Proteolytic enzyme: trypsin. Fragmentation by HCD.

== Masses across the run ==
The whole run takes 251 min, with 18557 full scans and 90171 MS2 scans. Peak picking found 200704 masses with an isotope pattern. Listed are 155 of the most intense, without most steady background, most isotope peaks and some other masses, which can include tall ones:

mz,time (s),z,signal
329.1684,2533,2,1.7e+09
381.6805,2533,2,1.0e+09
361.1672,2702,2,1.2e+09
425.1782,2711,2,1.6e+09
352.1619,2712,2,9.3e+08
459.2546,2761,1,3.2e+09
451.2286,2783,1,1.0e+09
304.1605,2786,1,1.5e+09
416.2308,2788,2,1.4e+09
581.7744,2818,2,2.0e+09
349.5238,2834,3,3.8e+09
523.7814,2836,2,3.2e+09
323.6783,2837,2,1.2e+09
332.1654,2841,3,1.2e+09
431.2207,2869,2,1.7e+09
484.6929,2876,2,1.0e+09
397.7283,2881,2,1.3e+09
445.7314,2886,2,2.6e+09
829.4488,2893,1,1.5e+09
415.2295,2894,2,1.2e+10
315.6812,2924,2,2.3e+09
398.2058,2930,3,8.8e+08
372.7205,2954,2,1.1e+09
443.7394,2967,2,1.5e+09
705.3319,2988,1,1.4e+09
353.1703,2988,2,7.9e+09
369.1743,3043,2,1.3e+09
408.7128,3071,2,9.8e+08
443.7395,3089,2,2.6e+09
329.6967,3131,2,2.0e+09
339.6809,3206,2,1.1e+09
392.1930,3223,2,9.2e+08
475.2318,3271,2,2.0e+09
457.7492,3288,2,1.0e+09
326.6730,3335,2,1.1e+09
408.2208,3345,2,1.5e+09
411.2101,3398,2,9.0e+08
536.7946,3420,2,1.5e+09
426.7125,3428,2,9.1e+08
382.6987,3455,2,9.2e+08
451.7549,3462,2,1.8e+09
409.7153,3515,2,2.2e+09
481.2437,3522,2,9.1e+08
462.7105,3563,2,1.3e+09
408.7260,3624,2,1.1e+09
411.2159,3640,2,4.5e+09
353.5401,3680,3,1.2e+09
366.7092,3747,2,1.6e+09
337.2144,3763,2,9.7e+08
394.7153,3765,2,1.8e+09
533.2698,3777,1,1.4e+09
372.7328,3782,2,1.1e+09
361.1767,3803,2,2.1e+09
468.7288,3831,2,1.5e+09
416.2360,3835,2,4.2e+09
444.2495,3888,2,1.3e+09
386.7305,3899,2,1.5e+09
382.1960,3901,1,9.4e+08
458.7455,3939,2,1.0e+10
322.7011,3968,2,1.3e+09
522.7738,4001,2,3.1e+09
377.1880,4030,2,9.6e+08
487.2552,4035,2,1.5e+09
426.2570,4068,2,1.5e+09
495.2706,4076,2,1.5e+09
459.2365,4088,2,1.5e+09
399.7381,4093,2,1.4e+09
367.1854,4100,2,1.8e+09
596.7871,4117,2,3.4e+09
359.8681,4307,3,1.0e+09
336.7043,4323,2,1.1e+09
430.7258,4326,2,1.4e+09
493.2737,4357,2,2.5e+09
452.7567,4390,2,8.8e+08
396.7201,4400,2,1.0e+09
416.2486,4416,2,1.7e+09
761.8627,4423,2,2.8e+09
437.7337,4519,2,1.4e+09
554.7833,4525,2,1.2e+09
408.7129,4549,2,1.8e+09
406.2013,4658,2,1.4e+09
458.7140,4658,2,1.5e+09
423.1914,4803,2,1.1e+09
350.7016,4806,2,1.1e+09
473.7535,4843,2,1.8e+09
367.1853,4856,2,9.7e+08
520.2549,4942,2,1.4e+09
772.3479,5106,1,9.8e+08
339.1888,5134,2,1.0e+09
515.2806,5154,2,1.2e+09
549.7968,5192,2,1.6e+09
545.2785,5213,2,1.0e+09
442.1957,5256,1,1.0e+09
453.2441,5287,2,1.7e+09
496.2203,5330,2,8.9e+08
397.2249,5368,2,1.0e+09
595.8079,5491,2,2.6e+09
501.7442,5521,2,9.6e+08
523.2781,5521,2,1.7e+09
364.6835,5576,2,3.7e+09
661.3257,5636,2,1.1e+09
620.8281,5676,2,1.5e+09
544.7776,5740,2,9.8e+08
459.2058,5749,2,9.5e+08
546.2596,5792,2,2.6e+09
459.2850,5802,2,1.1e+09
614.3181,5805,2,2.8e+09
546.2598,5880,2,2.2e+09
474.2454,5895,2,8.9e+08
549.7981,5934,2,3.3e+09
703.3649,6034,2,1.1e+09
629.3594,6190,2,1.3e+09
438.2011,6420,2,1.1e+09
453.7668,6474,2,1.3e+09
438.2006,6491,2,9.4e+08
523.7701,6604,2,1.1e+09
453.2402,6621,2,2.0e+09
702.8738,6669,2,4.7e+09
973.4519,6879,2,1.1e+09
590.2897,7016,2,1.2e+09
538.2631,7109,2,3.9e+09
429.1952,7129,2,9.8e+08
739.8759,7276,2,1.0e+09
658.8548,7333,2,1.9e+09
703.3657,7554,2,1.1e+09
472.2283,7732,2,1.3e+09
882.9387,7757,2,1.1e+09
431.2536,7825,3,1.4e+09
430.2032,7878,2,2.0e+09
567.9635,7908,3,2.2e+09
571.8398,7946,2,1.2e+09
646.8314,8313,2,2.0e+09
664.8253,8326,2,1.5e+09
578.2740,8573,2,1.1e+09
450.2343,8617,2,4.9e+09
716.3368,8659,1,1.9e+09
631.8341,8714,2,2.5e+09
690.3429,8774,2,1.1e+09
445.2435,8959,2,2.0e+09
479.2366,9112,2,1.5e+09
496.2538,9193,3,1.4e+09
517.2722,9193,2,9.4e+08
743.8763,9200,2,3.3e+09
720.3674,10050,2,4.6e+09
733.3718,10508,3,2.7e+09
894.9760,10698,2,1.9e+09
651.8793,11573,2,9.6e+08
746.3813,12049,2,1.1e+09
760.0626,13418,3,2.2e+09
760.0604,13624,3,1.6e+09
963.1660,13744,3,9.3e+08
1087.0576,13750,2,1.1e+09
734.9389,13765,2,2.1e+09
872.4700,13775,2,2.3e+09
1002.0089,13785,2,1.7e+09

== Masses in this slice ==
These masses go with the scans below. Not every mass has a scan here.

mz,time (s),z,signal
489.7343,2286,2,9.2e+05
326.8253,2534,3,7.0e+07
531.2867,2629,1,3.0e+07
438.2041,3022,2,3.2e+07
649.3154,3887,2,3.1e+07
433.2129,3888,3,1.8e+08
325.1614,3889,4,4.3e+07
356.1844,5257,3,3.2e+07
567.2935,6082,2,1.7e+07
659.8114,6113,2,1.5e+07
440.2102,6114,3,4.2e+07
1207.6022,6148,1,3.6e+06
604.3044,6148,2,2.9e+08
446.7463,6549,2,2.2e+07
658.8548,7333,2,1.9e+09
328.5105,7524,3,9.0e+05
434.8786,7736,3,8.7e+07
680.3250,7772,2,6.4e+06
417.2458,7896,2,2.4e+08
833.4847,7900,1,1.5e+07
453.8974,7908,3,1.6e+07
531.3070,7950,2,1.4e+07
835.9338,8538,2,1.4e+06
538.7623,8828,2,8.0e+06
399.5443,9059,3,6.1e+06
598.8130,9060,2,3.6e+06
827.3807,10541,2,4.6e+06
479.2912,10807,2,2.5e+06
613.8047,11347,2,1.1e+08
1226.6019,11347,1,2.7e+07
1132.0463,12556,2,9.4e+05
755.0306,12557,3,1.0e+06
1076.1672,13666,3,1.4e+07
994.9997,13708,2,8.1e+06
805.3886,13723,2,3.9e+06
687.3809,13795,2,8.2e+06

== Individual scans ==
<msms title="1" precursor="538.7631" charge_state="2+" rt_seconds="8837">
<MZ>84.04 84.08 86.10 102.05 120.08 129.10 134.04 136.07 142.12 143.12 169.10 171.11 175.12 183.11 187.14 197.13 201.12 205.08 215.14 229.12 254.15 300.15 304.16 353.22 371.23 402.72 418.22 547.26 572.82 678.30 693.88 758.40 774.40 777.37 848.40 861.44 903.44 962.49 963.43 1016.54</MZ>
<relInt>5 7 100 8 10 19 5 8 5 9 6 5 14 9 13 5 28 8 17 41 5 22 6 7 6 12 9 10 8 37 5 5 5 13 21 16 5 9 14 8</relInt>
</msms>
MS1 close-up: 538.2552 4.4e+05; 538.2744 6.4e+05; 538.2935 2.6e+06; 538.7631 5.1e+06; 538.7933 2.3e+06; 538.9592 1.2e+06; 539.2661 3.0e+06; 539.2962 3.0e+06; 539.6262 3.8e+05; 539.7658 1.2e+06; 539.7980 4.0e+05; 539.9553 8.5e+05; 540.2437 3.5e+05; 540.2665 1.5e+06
Best match: IDAVMEGWR
P(correct): 0.99
Ions assigned: imm(L/I) 86.10, b2 229.12, y5 678.30, a2 201.12, b3 300.15, y7 848.40, y8 963.43, y1 175.12, y6 777.37, y4 547.26, y3 418.22, internal AV-CO 143.12, imm(E) 102.05, internal AV 171.11, imm(E-H2O) 84.04

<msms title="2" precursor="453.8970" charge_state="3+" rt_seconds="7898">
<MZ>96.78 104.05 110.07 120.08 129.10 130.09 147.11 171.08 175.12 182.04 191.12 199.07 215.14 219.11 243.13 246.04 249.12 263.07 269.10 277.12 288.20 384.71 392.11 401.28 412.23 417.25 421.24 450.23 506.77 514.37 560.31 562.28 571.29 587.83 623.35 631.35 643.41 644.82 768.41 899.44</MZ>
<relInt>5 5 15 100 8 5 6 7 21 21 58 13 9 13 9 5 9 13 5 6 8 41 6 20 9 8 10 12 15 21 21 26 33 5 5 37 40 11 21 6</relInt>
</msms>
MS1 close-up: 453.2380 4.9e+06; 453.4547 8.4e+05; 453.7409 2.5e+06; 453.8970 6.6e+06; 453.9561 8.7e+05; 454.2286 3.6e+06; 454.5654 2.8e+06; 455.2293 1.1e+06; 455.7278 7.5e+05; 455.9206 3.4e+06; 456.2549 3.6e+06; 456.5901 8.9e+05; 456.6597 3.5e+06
Best match: no peptide assigned

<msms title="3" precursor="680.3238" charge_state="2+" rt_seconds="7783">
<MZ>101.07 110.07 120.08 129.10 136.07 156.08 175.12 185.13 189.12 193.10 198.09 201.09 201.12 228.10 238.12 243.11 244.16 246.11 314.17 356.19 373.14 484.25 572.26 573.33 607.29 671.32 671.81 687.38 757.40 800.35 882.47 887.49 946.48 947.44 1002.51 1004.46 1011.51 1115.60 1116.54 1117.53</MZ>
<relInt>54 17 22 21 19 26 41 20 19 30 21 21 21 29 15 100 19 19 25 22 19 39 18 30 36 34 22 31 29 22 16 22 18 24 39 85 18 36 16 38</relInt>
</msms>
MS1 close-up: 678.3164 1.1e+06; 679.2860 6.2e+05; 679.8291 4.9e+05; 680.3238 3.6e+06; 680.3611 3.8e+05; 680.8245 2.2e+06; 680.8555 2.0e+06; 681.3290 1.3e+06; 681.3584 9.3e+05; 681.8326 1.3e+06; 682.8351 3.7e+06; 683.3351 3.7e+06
Best match: (+57.02)-ANLGFEVMHER
P(correct): 0.65
Other possibilities: something unlisted, probability 0.35
Ions assigned: b2 243.11, y8 1004.46, a1 101.07, y1 175.12, y9 1117.53, y10-H2O++ 607.29, y5 671.32, y7 947.44, imm(F) 120.08, b3 356.19, p-NH3++ 671.81, y4 572.26, imm(H) 110.07

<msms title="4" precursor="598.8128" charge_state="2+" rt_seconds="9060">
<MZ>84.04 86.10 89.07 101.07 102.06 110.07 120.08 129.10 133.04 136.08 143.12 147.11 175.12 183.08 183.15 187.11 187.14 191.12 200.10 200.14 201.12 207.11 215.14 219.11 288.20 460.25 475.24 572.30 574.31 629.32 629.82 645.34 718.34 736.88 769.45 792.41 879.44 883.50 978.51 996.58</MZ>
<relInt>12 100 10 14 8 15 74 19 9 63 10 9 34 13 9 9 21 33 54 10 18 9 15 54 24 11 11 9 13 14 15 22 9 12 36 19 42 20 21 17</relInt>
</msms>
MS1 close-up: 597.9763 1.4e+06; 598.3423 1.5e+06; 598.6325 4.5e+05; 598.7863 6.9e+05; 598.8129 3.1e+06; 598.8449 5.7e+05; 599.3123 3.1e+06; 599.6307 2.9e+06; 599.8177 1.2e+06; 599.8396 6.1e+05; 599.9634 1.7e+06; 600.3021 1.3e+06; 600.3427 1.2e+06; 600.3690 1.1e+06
Best match: FSVAFAVYHR
P(correct): 0.99
Ions assigned: imm(F) 120.08, imm(Y) 136.08, y1 175.12, y5 645.34, y6 792.41, imm(H) 110.07, y4 574.31, y3 475.24, a2 207.11

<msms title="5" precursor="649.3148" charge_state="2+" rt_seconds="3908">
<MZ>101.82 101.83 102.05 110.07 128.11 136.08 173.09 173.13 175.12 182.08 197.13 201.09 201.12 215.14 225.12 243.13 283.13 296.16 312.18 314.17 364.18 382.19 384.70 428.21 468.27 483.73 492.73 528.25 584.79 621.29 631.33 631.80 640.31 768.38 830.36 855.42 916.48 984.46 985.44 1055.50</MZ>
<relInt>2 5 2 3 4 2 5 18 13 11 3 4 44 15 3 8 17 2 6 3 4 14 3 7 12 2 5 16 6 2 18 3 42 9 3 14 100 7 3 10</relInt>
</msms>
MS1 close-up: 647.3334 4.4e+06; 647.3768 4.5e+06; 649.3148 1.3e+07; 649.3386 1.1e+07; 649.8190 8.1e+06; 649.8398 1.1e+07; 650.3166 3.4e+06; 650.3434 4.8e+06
Best match: ELAESHYGVHR
P(correct): 0.99
Ions assigned: p-H2O++ 640.31, y5 631.33, y9++ 528.25, a2 215.14, y7 855.42, y1 175.12, y4 468.27, y9 1055.50, y6 768.38, b2 243.13, y7++ 428.21, y8 984.46, y2 312.18, y10++ 584.79, y8++ 492.73, internal AE-CO 173.09, internal AE 201.09, b7 830.36, b2-H2O 225.12, b3 314.17, imm(H) 110.07, y6++ 384.70, imm(Y) 136.08, b3-H2O 296.16, y8-H2O++ 483.73, a1 102.05

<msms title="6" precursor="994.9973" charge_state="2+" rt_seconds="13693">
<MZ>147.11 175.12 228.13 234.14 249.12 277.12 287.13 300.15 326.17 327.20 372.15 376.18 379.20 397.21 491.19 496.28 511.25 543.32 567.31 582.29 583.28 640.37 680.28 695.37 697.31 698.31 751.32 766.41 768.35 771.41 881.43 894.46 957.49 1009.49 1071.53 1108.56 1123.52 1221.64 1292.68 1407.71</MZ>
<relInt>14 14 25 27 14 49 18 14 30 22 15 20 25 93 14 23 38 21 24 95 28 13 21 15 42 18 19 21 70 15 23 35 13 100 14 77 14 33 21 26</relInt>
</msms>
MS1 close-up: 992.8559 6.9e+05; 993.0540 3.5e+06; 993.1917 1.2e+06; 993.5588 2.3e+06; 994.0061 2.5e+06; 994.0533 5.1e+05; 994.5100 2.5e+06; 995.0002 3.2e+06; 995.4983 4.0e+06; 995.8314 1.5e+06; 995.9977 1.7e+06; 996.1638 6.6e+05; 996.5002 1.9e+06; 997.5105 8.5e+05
Best match: none found

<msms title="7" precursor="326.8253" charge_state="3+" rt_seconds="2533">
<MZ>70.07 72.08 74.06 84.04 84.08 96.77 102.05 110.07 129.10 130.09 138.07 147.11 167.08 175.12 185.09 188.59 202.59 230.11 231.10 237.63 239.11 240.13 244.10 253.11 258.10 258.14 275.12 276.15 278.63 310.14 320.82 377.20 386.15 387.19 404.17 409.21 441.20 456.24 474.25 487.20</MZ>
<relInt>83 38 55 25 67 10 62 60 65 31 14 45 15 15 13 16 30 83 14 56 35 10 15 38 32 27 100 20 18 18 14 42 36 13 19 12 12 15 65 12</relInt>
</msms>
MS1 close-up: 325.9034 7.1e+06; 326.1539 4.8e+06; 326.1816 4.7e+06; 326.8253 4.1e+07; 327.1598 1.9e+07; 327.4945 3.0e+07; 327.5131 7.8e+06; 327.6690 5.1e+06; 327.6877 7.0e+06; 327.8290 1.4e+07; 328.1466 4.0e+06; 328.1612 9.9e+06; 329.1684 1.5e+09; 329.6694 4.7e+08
Best match: HHETPTEK
P(correct): 0.99
Ions assigned: b2 275.12, imm(P) 70.07, imm(K-NH3) 84.08, y4 474.25, y1-H2O 129.10, imm(E) 102.05, imm(H) 110.07, y4++ 237.63, y1++ 74.06, y1 147.11, y3 377.20, b4++ 253.11, b3-H2O 386.15, y1-NH3 130.09, b3++ 202.59, y2-H2O 258.14, imm(E-H2O) 84.04, y2 276.15, b3 404.17, y4-H2O 456.24, b4-H2O++ 244.10, b2++ 138.07, internal ET 231.10, p-H2O+++ 320.82, b4-H2O 487.20

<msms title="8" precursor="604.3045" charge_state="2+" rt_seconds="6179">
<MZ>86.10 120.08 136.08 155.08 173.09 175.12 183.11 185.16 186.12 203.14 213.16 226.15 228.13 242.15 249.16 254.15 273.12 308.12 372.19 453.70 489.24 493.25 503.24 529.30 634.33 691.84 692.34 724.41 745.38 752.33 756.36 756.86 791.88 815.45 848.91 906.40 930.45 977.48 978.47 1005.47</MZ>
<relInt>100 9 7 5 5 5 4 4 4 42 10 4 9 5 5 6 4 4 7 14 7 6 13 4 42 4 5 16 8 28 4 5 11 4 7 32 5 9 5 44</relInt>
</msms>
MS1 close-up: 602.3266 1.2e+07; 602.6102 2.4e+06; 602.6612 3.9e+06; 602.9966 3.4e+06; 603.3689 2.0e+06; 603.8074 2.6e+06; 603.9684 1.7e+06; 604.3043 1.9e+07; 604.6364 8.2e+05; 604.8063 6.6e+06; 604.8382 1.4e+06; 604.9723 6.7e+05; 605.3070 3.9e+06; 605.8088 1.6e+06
Best match: ANHGISGDPGVIA
P(correct): 0.65
Other possibilities: something unlisted, probability 0.35
Ions assigned: imm(L/I) 86.10, b11 1005.47, y2 203.14, b10 906.40, b8 752.33, b10++ 453.70, b11++ 503.24, internal VI 213.16, a11 977.48, b5 493.25, internal PGV 254.15, internal PG 155.08, internal VI-CO 185.16

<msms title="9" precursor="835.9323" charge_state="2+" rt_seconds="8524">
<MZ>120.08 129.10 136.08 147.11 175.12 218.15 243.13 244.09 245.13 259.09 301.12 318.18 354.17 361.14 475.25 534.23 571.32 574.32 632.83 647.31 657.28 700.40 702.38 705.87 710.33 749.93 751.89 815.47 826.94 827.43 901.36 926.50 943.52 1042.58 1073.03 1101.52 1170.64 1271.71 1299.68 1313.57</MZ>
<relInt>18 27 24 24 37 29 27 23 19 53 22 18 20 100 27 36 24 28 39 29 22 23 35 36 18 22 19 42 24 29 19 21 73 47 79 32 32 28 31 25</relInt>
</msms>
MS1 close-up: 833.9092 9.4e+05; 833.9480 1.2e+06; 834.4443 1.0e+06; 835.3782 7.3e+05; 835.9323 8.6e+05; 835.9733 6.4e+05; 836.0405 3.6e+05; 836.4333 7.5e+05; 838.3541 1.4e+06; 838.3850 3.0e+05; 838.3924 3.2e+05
Best match: EEIEQVQLQVEQAK
P(correct): 0.99
Ions assigned: y8 943.52, b2 259.09, y9 1042.58, y7 815.47, y6 702.38, y10 1170.64, y11 1299.68, y2 218.15, y5 574.32, y1-H2O 129.10, y4 475.25, internal EI 243.13, y1 147.11, b3-H2O 354.17, b6-H2O 710.33

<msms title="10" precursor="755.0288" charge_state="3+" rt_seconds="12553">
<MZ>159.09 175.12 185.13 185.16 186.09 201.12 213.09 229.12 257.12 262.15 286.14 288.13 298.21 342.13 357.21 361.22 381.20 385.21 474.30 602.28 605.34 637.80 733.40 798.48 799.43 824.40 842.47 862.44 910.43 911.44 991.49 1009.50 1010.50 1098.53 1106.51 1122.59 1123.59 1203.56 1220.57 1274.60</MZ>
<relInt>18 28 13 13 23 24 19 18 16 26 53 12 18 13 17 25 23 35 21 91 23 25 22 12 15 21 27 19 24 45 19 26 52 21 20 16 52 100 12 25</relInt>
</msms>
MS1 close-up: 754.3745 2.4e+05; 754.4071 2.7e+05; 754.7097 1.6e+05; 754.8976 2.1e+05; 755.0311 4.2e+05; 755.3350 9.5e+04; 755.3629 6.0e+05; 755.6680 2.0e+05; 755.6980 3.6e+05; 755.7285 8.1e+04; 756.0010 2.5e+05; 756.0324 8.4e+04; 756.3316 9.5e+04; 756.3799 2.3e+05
Best match: GQAQGLTWFAPDEEQMLVSR
P(correct): 0.99
Ions assigned: y10 1203.56, y10++ 602.28, y15++ 911.44, y1 175.12, y2 262.15, y11 1274.60, y3 361.22, y11++ 637.80, y5 605.34, b2 186.09, y6 733.40, b8-H2O 824.40, y4 474.30, y9 1106.51, y7 862.44, internal PD 213.09, y8 991.49, imm(W) 159.09, b3 257.12, internal PDE 342.13, internal TW 288.13

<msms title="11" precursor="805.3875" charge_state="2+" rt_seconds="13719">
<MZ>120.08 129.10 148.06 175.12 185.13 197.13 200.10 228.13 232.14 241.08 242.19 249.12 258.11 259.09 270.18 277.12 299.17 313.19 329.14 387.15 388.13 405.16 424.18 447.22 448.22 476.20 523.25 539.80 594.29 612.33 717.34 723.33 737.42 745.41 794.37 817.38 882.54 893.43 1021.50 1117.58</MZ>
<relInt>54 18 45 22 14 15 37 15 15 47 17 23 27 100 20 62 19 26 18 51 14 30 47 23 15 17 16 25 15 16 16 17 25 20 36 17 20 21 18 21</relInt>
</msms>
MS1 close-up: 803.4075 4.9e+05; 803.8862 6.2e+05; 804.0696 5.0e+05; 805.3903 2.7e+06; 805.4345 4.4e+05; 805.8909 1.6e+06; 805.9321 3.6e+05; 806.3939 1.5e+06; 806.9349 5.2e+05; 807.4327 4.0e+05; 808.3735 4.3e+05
Best match: FEFVAEAVQLAQEE
P(correct): 0.99
Ions assigned: y2-H2O 259.09, b2 277.12, imm(F) 120.08, y3-H2O 387.15, b3 424.18, y1 148.06, internal AQ 200.10, b7 794.37, y3 405.16, internal QE 258.11, internal QLA 313.19, internal EFVA 447.22, a2 249.12, b8 893.43, internal AVQ 299.17, b9 1021.50, internal AQE 329.14, b6 723.33, y4 476.20, b4 523.25, y6 717.34, b5 594.29, internal VQ 228.13, internal LA 185.13, y3-NH3 388.13

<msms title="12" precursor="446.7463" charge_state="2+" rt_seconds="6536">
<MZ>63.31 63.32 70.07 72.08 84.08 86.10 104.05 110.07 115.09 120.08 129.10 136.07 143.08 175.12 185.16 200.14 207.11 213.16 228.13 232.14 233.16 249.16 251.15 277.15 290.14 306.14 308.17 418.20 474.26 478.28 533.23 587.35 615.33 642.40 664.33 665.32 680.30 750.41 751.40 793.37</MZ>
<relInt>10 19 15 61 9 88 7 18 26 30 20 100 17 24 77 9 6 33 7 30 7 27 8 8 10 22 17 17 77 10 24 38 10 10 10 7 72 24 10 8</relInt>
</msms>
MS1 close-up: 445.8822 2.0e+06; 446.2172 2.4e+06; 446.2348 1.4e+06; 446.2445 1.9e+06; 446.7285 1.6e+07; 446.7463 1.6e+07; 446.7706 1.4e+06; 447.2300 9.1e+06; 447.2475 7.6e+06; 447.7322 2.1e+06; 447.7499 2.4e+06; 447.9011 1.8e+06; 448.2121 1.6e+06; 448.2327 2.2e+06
Best match: AAYLGIER
P(correct): 0.95
Ions assigned: imm(Y) 136.07, imm(L/I) 86.10, y4 474.26, y5 587.35, internal YL-CO 249.16, a2 115.09, y1 175.12, y6 750.41, b3 306.14, b2 143.08, internal YL 277.15

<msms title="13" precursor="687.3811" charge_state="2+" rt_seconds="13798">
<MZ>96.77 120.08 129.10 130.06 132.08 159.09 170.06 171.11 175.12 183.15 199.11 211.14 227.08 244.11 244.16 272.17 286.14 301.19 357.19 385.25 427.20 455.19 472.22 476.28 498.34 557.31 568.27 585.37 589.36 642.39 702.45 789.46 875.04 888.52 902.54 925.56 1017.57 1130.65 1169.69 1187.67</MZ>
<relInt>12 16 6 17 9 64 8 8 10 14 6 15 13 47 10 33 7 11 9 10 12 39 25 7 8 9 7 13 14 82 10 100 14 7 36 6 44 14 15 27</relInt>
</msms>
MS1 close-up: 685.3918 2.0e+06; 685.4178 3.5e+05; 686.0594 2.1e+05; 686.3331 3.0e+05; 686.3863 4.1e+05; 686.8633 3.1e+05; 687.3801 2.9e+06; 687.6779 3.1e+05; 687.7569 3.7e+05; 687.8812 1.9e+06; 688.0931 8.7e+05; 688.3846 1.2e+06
Best match: WGLDLFGSLLPR
P(correct): 0.99
Ions assigned: y7 789.46, y6 642.39, imm(W) 159.09, b2 244.11, y9 1017.57, y8 902.54, y2 272.17, y11 1187.67, b4 472.22, imm(F) 120.08, internal LP 211.14, y10 1130.65, internal LP-CO 183.15, y5 585.37, y1 175.12, y3 385.25, b3 357.19, y4 498.34, internal GL 171.11

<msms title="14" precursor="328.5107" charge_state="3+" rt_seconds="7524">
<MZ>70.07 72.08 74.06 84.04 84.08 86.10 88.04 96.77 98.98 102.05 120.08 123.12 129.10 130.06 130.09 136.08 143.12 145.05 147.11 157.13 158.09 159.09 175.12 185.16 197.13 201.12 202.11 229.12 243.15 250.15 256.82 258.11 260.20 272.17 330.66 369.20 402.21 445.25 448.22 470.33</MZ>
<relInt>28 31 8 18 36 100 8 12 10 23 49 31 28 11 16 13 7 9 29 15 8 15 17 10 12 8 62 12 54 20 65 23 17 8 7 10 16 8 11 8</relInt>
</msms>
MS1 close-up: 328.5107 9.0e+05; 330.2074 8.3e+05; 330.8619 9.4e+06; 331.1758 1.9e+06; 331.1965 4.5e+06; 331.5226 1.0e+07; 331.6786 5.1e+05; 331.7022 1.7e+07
Best match: KGFDEFIK
P(correct): 0.85
Other possibilities: something unlisted, probability 0.15
Ions assigned: imm(L/I) 86.10, imm(F) 120.08, imm(K-NH3) 84.08, y1 147.11, y1-H2O 129.10, imm(E) 102.05, imm(E-H2O) 84.04, y2 260.20, y1-NH3 130.09, b4 448.22, y1++ 74.06, imm(D) 88.04, b3-H2O++ 158.09

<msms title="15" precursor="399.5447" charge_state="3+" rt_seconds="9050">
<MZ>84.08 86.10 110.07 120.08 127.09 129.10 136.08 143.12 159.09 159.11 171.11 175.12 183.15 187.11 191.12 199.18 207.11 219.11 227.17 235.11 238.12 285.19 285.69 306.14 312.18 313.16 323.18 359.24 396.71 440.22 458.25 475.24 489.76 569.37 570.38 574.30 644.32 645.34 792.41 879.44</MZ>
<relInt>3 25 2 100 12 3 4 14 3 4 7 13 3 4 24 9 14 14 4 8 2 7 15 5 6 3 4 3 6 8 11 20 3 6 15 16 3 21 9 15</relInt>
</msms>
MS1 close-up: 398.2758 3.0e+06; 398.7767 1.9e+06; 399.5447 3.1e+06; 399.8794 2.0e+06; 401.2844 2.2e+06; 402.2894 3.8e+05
Same neutral mass as scan 4, in a different charge state and at about the same time. Shared peaks include that scan's y1, y3, y4, y5 and y6.
Best match: FSVAFAVYHR
P(correct): 0.99
Ions assigned: imm(F) 120.08, internal AF-CO 191.12, y5 645.34, y3 475.24, y4 574.30, a2 207.11, internal AF 219.11, internal VA-CO 143.12, y1 175.12, y6 792.41, b2 235.11, internal VA 171.11, y2 312.18, y6++ 396.71, imm(Y) 136.08, internal SV 187.11, y5++ 323.18, internal SV-CO 159.11, y3++ 238.12, imm(H) 110.07

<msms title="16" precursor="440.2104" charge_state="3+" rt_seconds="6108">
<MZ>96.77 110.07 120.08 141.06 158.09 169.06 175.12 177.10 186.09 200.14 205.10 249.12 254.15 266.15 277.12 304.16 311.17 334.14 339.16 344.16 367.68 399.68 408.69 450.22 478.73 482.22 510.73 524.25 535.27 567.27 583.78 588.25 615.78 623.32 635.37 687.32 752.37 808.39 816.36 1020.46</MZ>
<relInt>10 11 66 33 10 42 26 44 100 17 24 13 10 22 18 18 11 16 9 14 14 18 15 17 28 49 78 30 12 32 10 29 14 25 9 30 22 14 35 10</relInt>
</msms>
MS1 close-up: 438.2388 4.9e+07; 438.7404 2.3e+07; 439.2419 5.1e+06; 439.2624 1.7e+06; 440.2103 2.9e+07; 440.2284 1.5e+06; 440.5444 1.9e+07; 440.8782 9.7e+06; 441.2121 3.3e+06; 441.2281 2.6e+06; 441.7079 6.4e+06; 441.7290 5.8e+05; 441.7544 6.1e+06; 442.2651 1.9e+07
Best match: ANLGFEVM(+15.99)HER
P(correct): 0.99
Ions assigned: b2 186.09, y8++ 510.73, imm(F) 120.08, y7++ 482.22, internal GF-CO 177.10, b2-NH3 169.06, y6 816.36, y9++ 567.27, y4-CH4SO 524.25, y5 687.32, y4 588.25, y8-CH4SO++ 478.73, y1 175.12, y5-CH4SO 623.32, internal GF 205.10, y6-CH4SO 752.37, y6-H2O++ 399.68, internal FE 277.12, y2 304.16, y7-CH4SO++ 450.22, internal GFE 334.14, y6++ 408.69, y5++ 344.16, y10-NH3++ 615.78, internal FE-CO 249.12, y9-CH4SO++ 535.27, imm(H) 110.07, a2 158.09, y8 1020.46, b4-NH3 339.16

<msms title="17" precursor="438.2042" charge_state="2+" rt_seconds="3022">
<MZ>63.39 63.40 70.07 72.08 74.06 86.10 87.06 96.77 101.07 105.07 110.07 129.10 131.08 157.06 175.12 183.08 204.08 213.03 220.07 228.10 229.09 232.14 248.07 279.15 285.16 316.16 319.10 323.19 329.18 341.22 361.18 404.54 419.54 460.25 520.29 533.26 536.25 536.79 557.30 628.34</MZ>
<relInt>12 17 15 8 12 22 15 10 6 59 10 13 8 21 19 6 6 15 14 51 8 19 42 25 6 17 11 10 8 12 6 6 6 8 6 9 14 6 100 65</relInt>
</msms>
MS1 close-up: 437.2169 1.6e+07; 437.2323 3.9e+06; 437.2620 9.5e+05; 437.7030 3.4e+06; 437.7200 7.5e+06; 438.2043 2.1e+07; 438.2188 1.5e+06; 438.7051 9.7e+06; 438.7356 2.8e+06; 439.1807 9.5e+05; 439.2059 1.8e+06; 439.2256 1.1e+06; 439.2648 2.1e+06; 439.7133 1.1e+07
Best match: SC(+57.02)APVEGR
P(correct): 0.99
Ions assigned: y5 557.30, y6 628.34, b2 248.07, y5++ 279.15, y2 232.14, y1 175.12, imm(P) 70.07, a2 220.07, b3 319.10, y4 460.25, imm(V) 72.08, y3 361.18

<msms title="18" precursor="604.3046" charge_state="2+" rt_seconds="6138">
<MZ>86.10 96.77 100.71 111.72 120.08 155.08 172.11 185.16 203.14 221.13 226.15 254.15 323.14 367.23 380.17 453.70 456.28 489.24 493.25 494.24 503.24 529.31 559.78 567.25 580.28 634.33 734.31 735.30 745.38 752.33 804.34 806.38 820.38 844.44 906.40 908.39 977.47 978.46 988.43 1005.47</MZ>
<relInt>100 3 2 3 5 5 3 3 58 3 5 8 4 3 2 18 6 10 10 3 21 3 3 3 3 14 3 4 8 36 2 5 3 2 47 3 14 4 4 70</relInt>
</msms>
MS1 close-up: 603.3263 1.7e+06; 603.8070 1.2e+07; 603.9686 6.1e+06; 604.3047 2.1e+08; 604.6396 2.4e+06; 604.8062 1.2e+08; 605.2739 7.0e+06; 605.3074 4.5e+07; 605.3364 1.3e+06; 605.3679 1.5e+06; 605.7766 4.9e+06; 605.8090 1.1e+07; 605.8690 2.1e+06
Best match: ANHGISGDPGVIA
P(correct): 0.99
Ions assigned: imm(L/I) 86.10, b11 1005.47, y2 203.14, b10 906.40, b8 752.33, b11++ 503.24, b10++ 453.70, a11 977.47, b5 493.25, internal PGV 254.15, y5 456.28, internal PG 155.08, b8-NH3 735.30, b11-NH3 988.43, b3 323.14, internal PGVI 367.23, b8-H2O 734.31, b6 580.28, b12++ 559.78, b4 380.17

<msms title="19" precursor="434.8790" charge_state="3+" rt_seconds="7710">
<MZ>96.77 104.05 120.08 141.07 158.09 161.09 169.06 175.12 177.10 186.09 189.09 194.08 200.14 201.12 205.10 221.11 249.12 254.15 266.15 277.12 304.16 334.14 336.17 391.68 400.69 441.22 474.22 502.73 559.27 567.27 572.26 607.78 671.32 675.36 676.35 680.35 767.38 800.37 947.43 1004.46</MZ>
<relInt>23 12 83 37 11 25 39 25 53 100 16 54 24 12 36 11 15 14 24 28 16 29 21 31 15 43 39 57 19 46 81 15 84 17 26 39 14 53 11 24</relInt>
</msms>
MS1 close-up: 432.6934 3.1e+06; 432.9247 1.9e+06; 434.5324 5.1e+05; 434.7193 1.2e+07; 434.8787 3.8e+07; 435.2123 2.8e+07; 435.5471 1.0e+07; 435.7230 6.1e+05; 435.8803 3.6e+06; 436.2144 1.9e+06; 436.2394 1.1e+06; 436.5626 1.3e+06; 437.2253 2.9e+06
Compared with scan 16, the neutral mass is about 15.99 Da lighter. Recurring here: that scan's b2, y1 and y2. Shifted by that mass, divided by the ion's charge: that scan's y4 to 572.26, y5 to 671.32, y5++ to 336.17, y6 to 800.37, y6++ to 400.69.
Best match: ANLGFEVMHER
P(correct): 0.99
Ions assigned: b2 186.09, y5 671.32, imm(F) 120.08, y4 572.26, y8++ 502.73, y6 800.37, internal GF-CO 177.10, y3 441.22, b2-NH3 169.06, y7++ 474.22, internal GF 205.10, y6-H2O++ 391.68, internal GFE 334.14, internal FE 277.12, y1 175.12, y8 1004.46, y5++ 336.17, y9++ 559.27, y2 304.16, internal FE-CO 249.12, y10-NH3++ 607.78, y6++ 400.69, imm(M) 104.05, a2 158.09, y3++ 221.11, y7 947.43

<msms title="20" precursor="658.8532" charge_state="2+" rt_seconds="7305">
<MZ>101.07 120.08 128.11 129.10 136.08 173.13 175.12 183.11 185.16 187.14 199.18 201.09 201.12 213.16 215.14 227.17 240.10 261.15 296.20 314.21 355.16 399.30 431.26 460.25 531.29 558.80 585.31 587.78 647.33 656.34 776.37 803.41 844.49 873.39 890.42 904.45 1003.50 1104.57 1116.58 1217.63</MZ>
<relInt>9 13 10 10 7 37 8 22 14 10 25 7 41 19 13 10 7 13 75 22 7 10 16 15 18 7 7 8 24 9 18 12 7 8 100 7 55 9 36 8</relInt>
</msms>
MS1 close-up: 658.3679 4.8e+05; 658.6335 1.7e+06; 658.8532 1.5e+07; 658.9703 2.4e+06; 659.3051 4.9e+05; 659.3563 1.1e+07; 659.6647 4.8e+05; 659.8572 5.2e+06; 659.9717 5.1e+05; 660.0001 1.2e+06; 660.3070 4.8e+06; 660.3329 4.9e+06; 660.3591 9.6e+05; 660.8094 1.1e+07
Best match: not identified

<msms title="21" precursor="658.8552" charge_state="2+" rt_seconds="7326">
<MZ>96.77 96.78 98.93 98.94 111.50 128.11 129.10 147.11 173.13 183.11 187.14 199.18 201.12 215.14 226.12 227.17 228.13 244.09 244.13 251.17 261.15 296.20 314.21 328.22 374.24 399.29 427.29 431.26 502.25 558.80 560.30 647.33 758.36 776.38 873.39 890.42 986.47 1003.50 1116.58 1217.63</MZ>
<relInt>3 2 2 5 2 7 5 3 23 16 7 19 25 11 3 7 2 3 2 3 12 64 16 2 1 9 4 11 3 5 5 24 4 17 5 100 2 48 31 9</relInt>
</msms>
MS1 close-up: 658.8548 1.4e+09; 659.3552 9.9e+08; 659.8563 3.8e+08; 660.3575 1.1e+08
Best match: no peptide assigned

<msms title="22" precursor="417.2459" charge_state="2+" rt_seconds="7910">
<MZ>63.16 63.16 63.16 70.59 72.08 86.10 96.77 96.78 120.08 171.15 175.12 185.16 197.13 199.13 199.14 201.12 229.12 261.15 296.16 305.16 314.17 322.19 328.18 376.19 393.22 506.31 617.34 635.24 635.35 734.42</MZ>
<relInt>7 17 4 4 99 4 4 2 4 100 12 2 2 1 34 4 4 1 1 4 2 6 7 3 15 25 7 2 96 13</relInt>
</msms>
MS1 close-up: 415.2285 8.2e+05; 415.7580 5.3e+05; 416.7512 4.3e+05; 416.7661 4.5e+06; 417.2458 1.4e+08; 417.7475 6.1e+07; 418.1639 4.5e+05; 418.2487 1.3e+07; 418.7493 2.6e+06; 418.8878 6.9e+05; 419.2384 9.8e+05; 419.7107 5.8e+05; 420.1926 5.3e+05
Best match: VVELAFR
P(correct): 0.99
Ions assigned: a2 171.15, imm(V) 72.08, y5 635.35, b2 199.14, y4 506.31, y3 393.22, y6 734.42, y1 175.12, y5-H2O 617.34, b3 328.18, y2 322.19, imm(L/I) 86.10, internal VE-CO 201.12, imm(F) 120.08, internal VE 229.12, y2-NH3 305.16, y3-NH3 376.19, internal ELA 314.17, internal ELA-H2O 296.16

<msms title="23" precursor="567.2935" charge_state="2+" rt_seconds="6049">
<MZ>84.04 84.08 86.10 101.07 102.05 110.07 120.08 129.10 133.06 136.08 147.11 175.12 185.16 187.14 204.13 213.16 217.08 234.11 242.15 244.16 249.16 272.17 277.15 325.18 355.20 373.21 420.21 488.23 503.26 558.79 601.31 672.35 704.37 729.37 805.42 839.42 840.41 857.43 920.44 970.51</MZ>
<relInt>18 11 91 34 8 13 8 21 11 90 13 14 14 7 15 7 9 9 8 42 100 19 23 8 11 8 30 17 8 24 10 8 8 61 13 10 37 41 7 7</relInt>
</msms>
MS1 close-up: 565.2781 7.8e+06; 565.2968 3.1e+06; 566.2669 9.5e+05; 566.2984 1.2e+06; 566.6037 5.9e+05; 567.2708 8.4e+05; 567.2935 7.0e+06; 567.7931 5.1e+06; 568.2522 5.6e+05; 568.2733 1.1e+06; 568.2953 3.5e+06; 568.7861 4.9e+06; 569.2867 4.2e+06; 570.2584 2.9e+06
Best match: YLQGAIDEPK
P(correct): 0.99
Ions assigned: a2 249.16, imm(L/I) 86.10, imm(Y) 136.08, y7 729.37, y2 244.16, y8 857.43, y8-NH3 840.41, imm(Q) 101.07, y8-H2O++ 420.21, b2 277.15, y1-H2O 129.10, imm(E-H2O) 84.04, y4 488.23, y1 147.11, y3-H2O 355.20, imm(K-NH3) 84.08, y8-H2O 839.42, y5 601.31, y3 373.21, imm(E) 102.05, internal LQ 242.15, y6 672.35, y9 970.51

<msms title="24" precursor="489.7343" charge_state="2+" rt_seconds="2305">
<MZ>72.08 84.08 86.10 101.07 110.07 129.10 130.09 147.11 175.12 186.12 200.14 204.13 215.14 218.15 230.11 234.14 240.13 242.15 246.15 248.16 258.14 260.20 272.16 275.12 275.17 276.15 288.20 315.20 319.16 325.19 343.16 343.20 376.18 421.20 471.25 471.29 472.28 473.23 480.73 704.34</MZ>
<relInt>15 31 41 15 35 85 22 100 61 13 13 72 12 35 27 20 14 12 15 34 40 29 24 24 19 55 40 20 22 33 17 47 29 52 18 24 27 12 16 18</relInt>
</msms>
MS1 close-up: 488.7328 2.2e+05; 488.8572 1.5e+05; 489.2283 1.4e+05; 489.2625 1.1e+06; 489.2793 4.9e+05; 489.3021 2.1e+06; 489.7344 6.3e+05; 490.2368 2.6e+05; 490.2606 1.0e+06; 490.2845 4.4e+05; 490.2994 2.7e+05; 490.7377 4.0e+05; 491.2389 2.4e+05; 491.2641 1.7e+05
Same neutral mass as scan 7, in a different charge state, but 4 min earlier. Recurring here: that scan's b2, y1 and y2.
Best match: HHETPTEK
P(correct): 0.98
Ions assigned: y1 147.11, y1-H2O 129.10, y2 276.15, y7++ 421.20, y2-H2O 258.14, imm(H) 110.07, imm(K-NH3) 84.08, b2 275.12, y1-NH3 130.09, y6 704.34, b6-H2O++ 343.16, p-H2O++ 480.73

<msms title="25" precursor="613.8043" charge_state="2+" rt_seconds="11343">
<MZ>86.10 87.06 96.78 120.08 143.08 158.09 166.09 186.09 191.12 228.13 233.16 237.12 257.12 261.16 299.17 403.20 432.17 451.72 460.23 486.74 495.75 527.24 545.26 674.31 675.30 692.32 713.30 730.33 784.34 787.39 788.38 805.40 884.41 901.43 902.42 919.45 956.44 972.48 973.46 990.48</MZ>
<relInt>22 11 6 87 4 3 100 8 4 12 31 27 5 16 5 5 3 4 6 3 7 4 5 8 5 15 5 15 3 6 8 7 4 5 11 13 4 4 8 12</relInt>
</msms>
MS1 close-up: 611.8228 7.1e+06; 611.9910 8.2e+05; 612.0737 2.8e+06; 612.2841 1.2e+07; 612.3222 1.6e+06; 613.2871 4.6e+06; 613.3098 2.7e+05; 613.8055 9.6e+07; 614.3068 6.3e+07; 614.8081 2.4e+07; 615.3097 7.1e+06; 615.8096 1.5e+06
Best match: FLSNTELNAAF
P(correct): 0.99
Ions assigned: y1 166.09, imm(F) 120.08, a2 233.16, y2 237.12, imm(L/I) 86.10, b2 261.16, b6 692.32, b8 919.45, internal LN 228.13, b9 990.48, imm(N) 87.06, b8-NH3 902.42, internal NA 186.09, b7-NH3 788.38, b9-NH3 973.46, b6-H2O 674.31, b7 805.40, b7-H2O 787.39, b8-H2O 901.43, b6-NH3 675.30, internal LNA 299.17, internal NAA 257.12, internal AA 143.08, b9-H2O 972.48, internal NA-CO 158.09, internal SNTE 432.17

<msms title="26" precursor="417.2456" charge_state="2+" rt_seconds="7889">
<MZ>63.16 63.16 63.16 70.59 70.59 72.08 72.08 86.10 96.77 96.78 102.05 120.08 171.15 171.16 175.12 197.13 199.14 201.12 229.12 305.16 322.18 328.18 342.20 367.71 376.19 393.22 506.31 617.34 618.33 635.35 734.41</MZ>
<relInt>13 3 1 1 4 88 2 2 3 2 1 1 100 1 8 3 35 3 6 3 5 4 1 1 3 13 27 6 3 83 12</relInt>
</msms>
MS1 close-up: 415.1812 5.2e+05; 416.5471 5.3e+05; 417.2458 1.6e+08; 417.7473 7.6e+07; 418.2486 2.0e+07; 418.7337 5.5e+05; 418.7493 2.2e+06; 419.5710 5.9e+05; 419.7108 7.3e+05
The same precursor as scan 22 and at about the same time. Shared peaks include scan 22's b2, b3, y1, y2, y3, y4, y5 and y6.
Best match: VVELAFR
P(correct): 0.99
Ions assigned: a2 171.15, imm(V) 72.08, y5 635.35, b2 199.14, y4 506.31, y3 393.22, y6 734.41, y1 175.12, y5-H2O 617.34, internal VE 229.12, y2 322.18, b3 328.18, internal VE-CO 201.12, y2-NH3 305.16, y3-NH3 376.19, imm(L/I) 86.10, imm(F) 120.08, imm(E) 102.05, internal VEL 342.20, y6++ 367.71

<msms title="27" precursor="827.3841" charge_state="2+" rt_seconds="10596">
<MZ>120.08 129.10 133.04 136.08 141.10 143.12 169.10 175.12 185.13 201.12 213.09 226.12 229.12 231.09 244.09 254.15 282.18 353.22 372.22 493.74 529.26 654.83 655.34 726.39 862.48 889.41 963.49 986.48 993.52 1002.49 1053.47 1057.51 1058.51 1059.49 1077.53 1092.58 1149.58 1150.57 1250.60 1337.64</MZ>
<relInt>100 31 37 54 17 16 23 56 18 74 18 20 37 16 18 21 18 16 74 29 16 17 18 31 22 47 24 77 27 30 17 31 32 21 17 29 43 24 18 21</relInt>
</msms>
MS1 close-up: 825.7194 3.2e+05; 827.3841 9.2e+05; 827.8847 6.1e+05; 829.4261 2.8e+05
Best match: GVC(+57.02)STFLC(+57.02)DIEPGAK
P(correct): 0.90
Ions assigned: imm(F) 120.08, y4 372.22, y2-NH3 201.12, y8 889.41, imm(C(cam)) 133.04, a2 129.10, y9 1002.49, y12 1337.64, internal PGA 226.12, y11 1250.60

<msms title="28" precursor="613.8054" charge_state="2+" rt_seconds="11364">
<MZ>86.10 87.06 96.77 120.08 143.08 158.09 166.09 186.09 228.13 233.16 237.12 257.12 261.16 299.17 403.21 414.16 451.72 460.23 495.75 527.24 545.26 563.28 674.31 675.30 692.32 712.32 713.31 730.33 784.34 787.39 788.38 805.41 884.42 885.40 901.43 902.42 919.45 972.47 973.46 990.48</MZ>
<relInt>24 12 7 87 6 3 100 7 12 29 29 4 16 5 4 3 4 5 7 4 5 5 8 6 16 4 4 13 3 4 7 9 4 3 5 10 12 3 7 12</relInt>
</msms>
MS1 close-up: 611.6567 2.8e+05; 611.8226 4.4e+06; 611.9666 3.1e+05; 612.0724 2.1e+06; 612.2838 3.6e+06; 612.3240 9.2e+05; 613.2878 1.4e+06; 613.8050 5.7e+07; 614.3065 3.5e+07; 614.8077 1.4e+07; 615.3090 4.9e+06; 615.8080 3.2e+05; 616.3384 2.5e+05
The same precursor as scan 25 and at about the same time. Shared peaks include that scan's b2, b6, b7, b8, b9, y1 and y2.
Best match: FLSNTELNAAF
P(correct): 0.99
Ions assigned: y1 166.09, imm(F) 120.08, a2 233.16, y2 237.12, imm(L/I) 86.10, b6 692.32, b2 261.16, b9 990.48, internal LN 228.13, imm(N) 87.06, b8 919.45, b8-NH3 902.42, b7 805.41, b6-H2O 674.31, b7-NH3 788.38, internal NA 186.09, b9-NH3 973.46, b6-NH3 675.30, internal AA 143.08, b8-H2O 901.43, b5 563.28, internal LNA 299.17, b7-H2O 787.39, internal NAA 257.12, internal NA-CO 158.09, b9-H2O 972.47

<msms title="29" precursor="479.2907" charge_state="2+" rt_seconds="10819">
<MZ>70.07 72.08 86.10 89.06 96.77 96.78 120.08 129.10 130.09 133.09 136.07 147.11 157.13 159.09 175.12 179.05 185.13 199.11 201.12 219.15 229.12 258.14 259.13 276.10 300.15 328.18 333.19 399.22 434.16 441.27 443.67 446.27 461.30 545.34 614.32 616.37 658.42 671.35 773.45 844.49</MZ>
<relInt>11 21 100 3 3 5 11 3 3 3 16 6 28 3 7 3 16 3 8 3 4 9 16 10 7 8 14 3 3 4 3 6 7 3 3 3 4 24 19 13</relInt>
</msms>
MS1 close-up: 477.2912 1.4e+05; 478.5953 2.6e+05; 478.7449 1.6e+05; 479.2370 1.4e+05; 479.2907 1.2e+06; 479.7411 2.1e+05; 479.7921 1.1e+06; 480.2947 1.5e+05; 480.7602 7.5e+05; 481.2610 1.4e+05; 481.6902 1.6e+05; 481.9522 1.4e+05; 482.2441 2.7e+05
Best match: LADLVLWK
P(correct): 0.99
Ions assigned: imm(L/I) 86.10, a2 157.13, imm(V) 72.08, y6 773.45, b2 185.13, y2 333.19, y7 844.49, internal DLV 328.18, internal DL-CO 201.12, b3 300.15, y3 446.27, y1 147.11, internal DLVL 441.27, y5 658.42, internal DL 229.12, y1-H2O 129.10, imm(W) 159.09, y4 545.34, y1-NH3 130.09, internal ADLV 399.22

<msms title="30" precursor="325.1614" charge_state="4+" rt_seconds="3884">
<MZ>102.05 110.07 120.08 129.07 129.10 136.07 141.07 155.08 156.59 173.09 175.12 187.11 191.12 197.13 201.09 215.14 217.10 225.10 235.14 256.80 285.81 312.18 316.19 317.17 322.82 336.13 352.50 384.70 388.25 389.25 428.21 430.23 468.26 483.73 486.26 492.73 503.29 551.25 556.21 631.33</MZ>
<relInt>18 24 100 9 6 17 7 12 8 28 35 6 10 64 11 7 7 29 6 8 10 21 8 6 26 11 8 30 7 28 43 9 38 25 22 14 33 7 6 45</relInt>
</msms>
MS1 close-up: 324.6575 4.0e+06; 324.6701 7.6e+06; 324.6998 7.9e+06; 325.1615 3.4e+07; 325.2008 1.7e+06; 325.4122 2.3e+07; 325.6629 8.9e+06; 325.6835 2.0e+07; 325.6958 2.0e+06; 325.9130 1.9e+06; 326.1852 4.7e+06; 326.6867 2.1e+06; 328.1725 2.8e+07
The same neutral mass as scan 5, at another charge and at about the same time. Shared peaks include scan 5's y1, y2, y4, y5, y6++, y7++ and y8++.
Best match: ELAESHYGVHR
P(correct): 0.99
Ions assigned: y5 631.33, y7++ 428.21, y4 468.26, y1 175.12, y6++ 384.70, internal SH 225.10, internal AE-CO 173.09, y8-H2O++ 483.73, imm(H) 110.07, y2 312.18, a1 102.05, imm(Y) 136.07, y8++ 492.73, internal AE 201.09, y7+++ 285.81, y6+++ 256.80, y2++ 156.59, y9+++ 352.50, a2 215.14

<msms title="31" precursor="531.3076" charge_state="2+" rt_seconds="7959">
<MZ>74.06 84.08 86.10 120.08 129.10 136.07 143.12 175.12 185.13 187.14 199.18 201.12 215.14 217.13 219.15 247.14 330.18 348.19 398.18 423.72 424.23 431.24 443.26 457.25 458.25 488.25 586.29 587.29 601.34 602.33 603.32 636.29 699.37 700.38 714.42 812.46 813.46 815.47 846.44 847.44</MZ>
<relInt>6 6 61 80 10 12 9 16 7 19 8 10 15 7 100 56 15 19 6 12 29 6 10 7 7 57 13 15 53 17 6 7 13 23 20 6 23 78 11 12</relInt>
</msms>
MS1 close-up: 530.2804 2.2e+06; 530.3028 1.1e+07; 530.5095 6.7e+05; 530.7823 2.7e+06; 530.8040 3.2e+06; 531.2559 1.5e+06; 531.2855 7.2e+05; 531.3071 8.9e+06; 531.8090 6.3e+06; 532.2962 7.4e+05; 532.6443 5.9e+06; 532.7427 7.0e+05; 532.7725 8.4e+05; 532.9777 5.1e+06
Best match: FVTLLGQGAR
P(correct): 0.99
Ions assigned: a2 219.15, imm(F) 120.08, y8 815.47, imm(L/I) 86.10, y5 488.25, b2 247.14, y6 601.34, y7 714.42, b3 348.19, internal TL-CO 187.14, y1 175.12, internal TL 215.14, b3-H2O 330.18, internal VT 201.12, b4-H2O 443.26, y4 431.24, imm(T) 74.06

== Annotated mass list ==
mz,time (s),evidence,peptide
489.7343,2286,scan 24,HHETPTEK
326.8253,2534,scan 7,HHETPTEK
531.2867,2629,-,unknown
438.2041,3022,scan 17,SC(+57.02)APVEGR
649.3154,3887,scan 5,ELAESHYGVHR
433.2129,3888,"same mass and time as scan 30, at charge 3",ELAESHYGVHR
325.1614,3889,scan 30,ELAESHYGVHR
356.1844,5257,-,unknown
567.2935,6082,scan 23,YLQGAIDEPK
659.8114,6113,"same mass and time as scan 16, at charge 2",ANLGFEVM(+15.99)HER
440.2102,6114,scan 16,ANLGFEVM(+15.99)HER
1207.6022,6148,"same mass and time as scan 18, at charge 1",ANHGISGDPGVIA
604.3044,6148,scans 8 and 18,ANHGISGDPGVIA
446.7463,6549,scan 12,AAYLGIER
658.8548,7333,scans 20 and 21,unknown
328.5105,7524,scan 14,KGFDEFIK
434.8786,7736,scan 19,ANLGFEVMHER
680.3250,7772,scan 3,(+57.02)-ANLGFEVMHER (uncertain)
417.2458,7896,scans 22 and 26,VVELAFR
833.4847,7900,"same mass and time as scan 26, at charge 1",VVELAFR
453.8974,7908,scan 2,unknown
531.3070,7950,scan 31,FVTLLGQGAR
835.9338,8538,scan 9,EEIEQVQLQVEQAK
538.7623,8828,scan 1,IDAVMEGWR
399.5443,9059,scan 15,FSVAFAVYHR
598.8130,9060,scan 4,FSVAFAVYHR
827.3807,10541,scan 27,GVC(+57.02)STFLC(+57.02)DIEPGAK
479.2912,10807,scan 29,LADLVLWK
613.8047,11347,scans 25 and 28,FLSNTELNAAF
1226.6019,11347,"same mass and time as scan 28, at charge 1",FLSNTELNAAF
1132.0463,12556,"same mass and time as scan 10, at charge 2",GQAQGLTWFAPDEEQMLVSR
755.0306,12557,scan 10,GQAQGLTWFAPDEEQMLVSR
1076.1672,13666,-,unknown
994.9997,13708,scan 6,unknown
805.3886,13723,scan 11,FEFVAEAVQLAQEE
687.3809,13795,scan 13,WGLDLFGSLLPR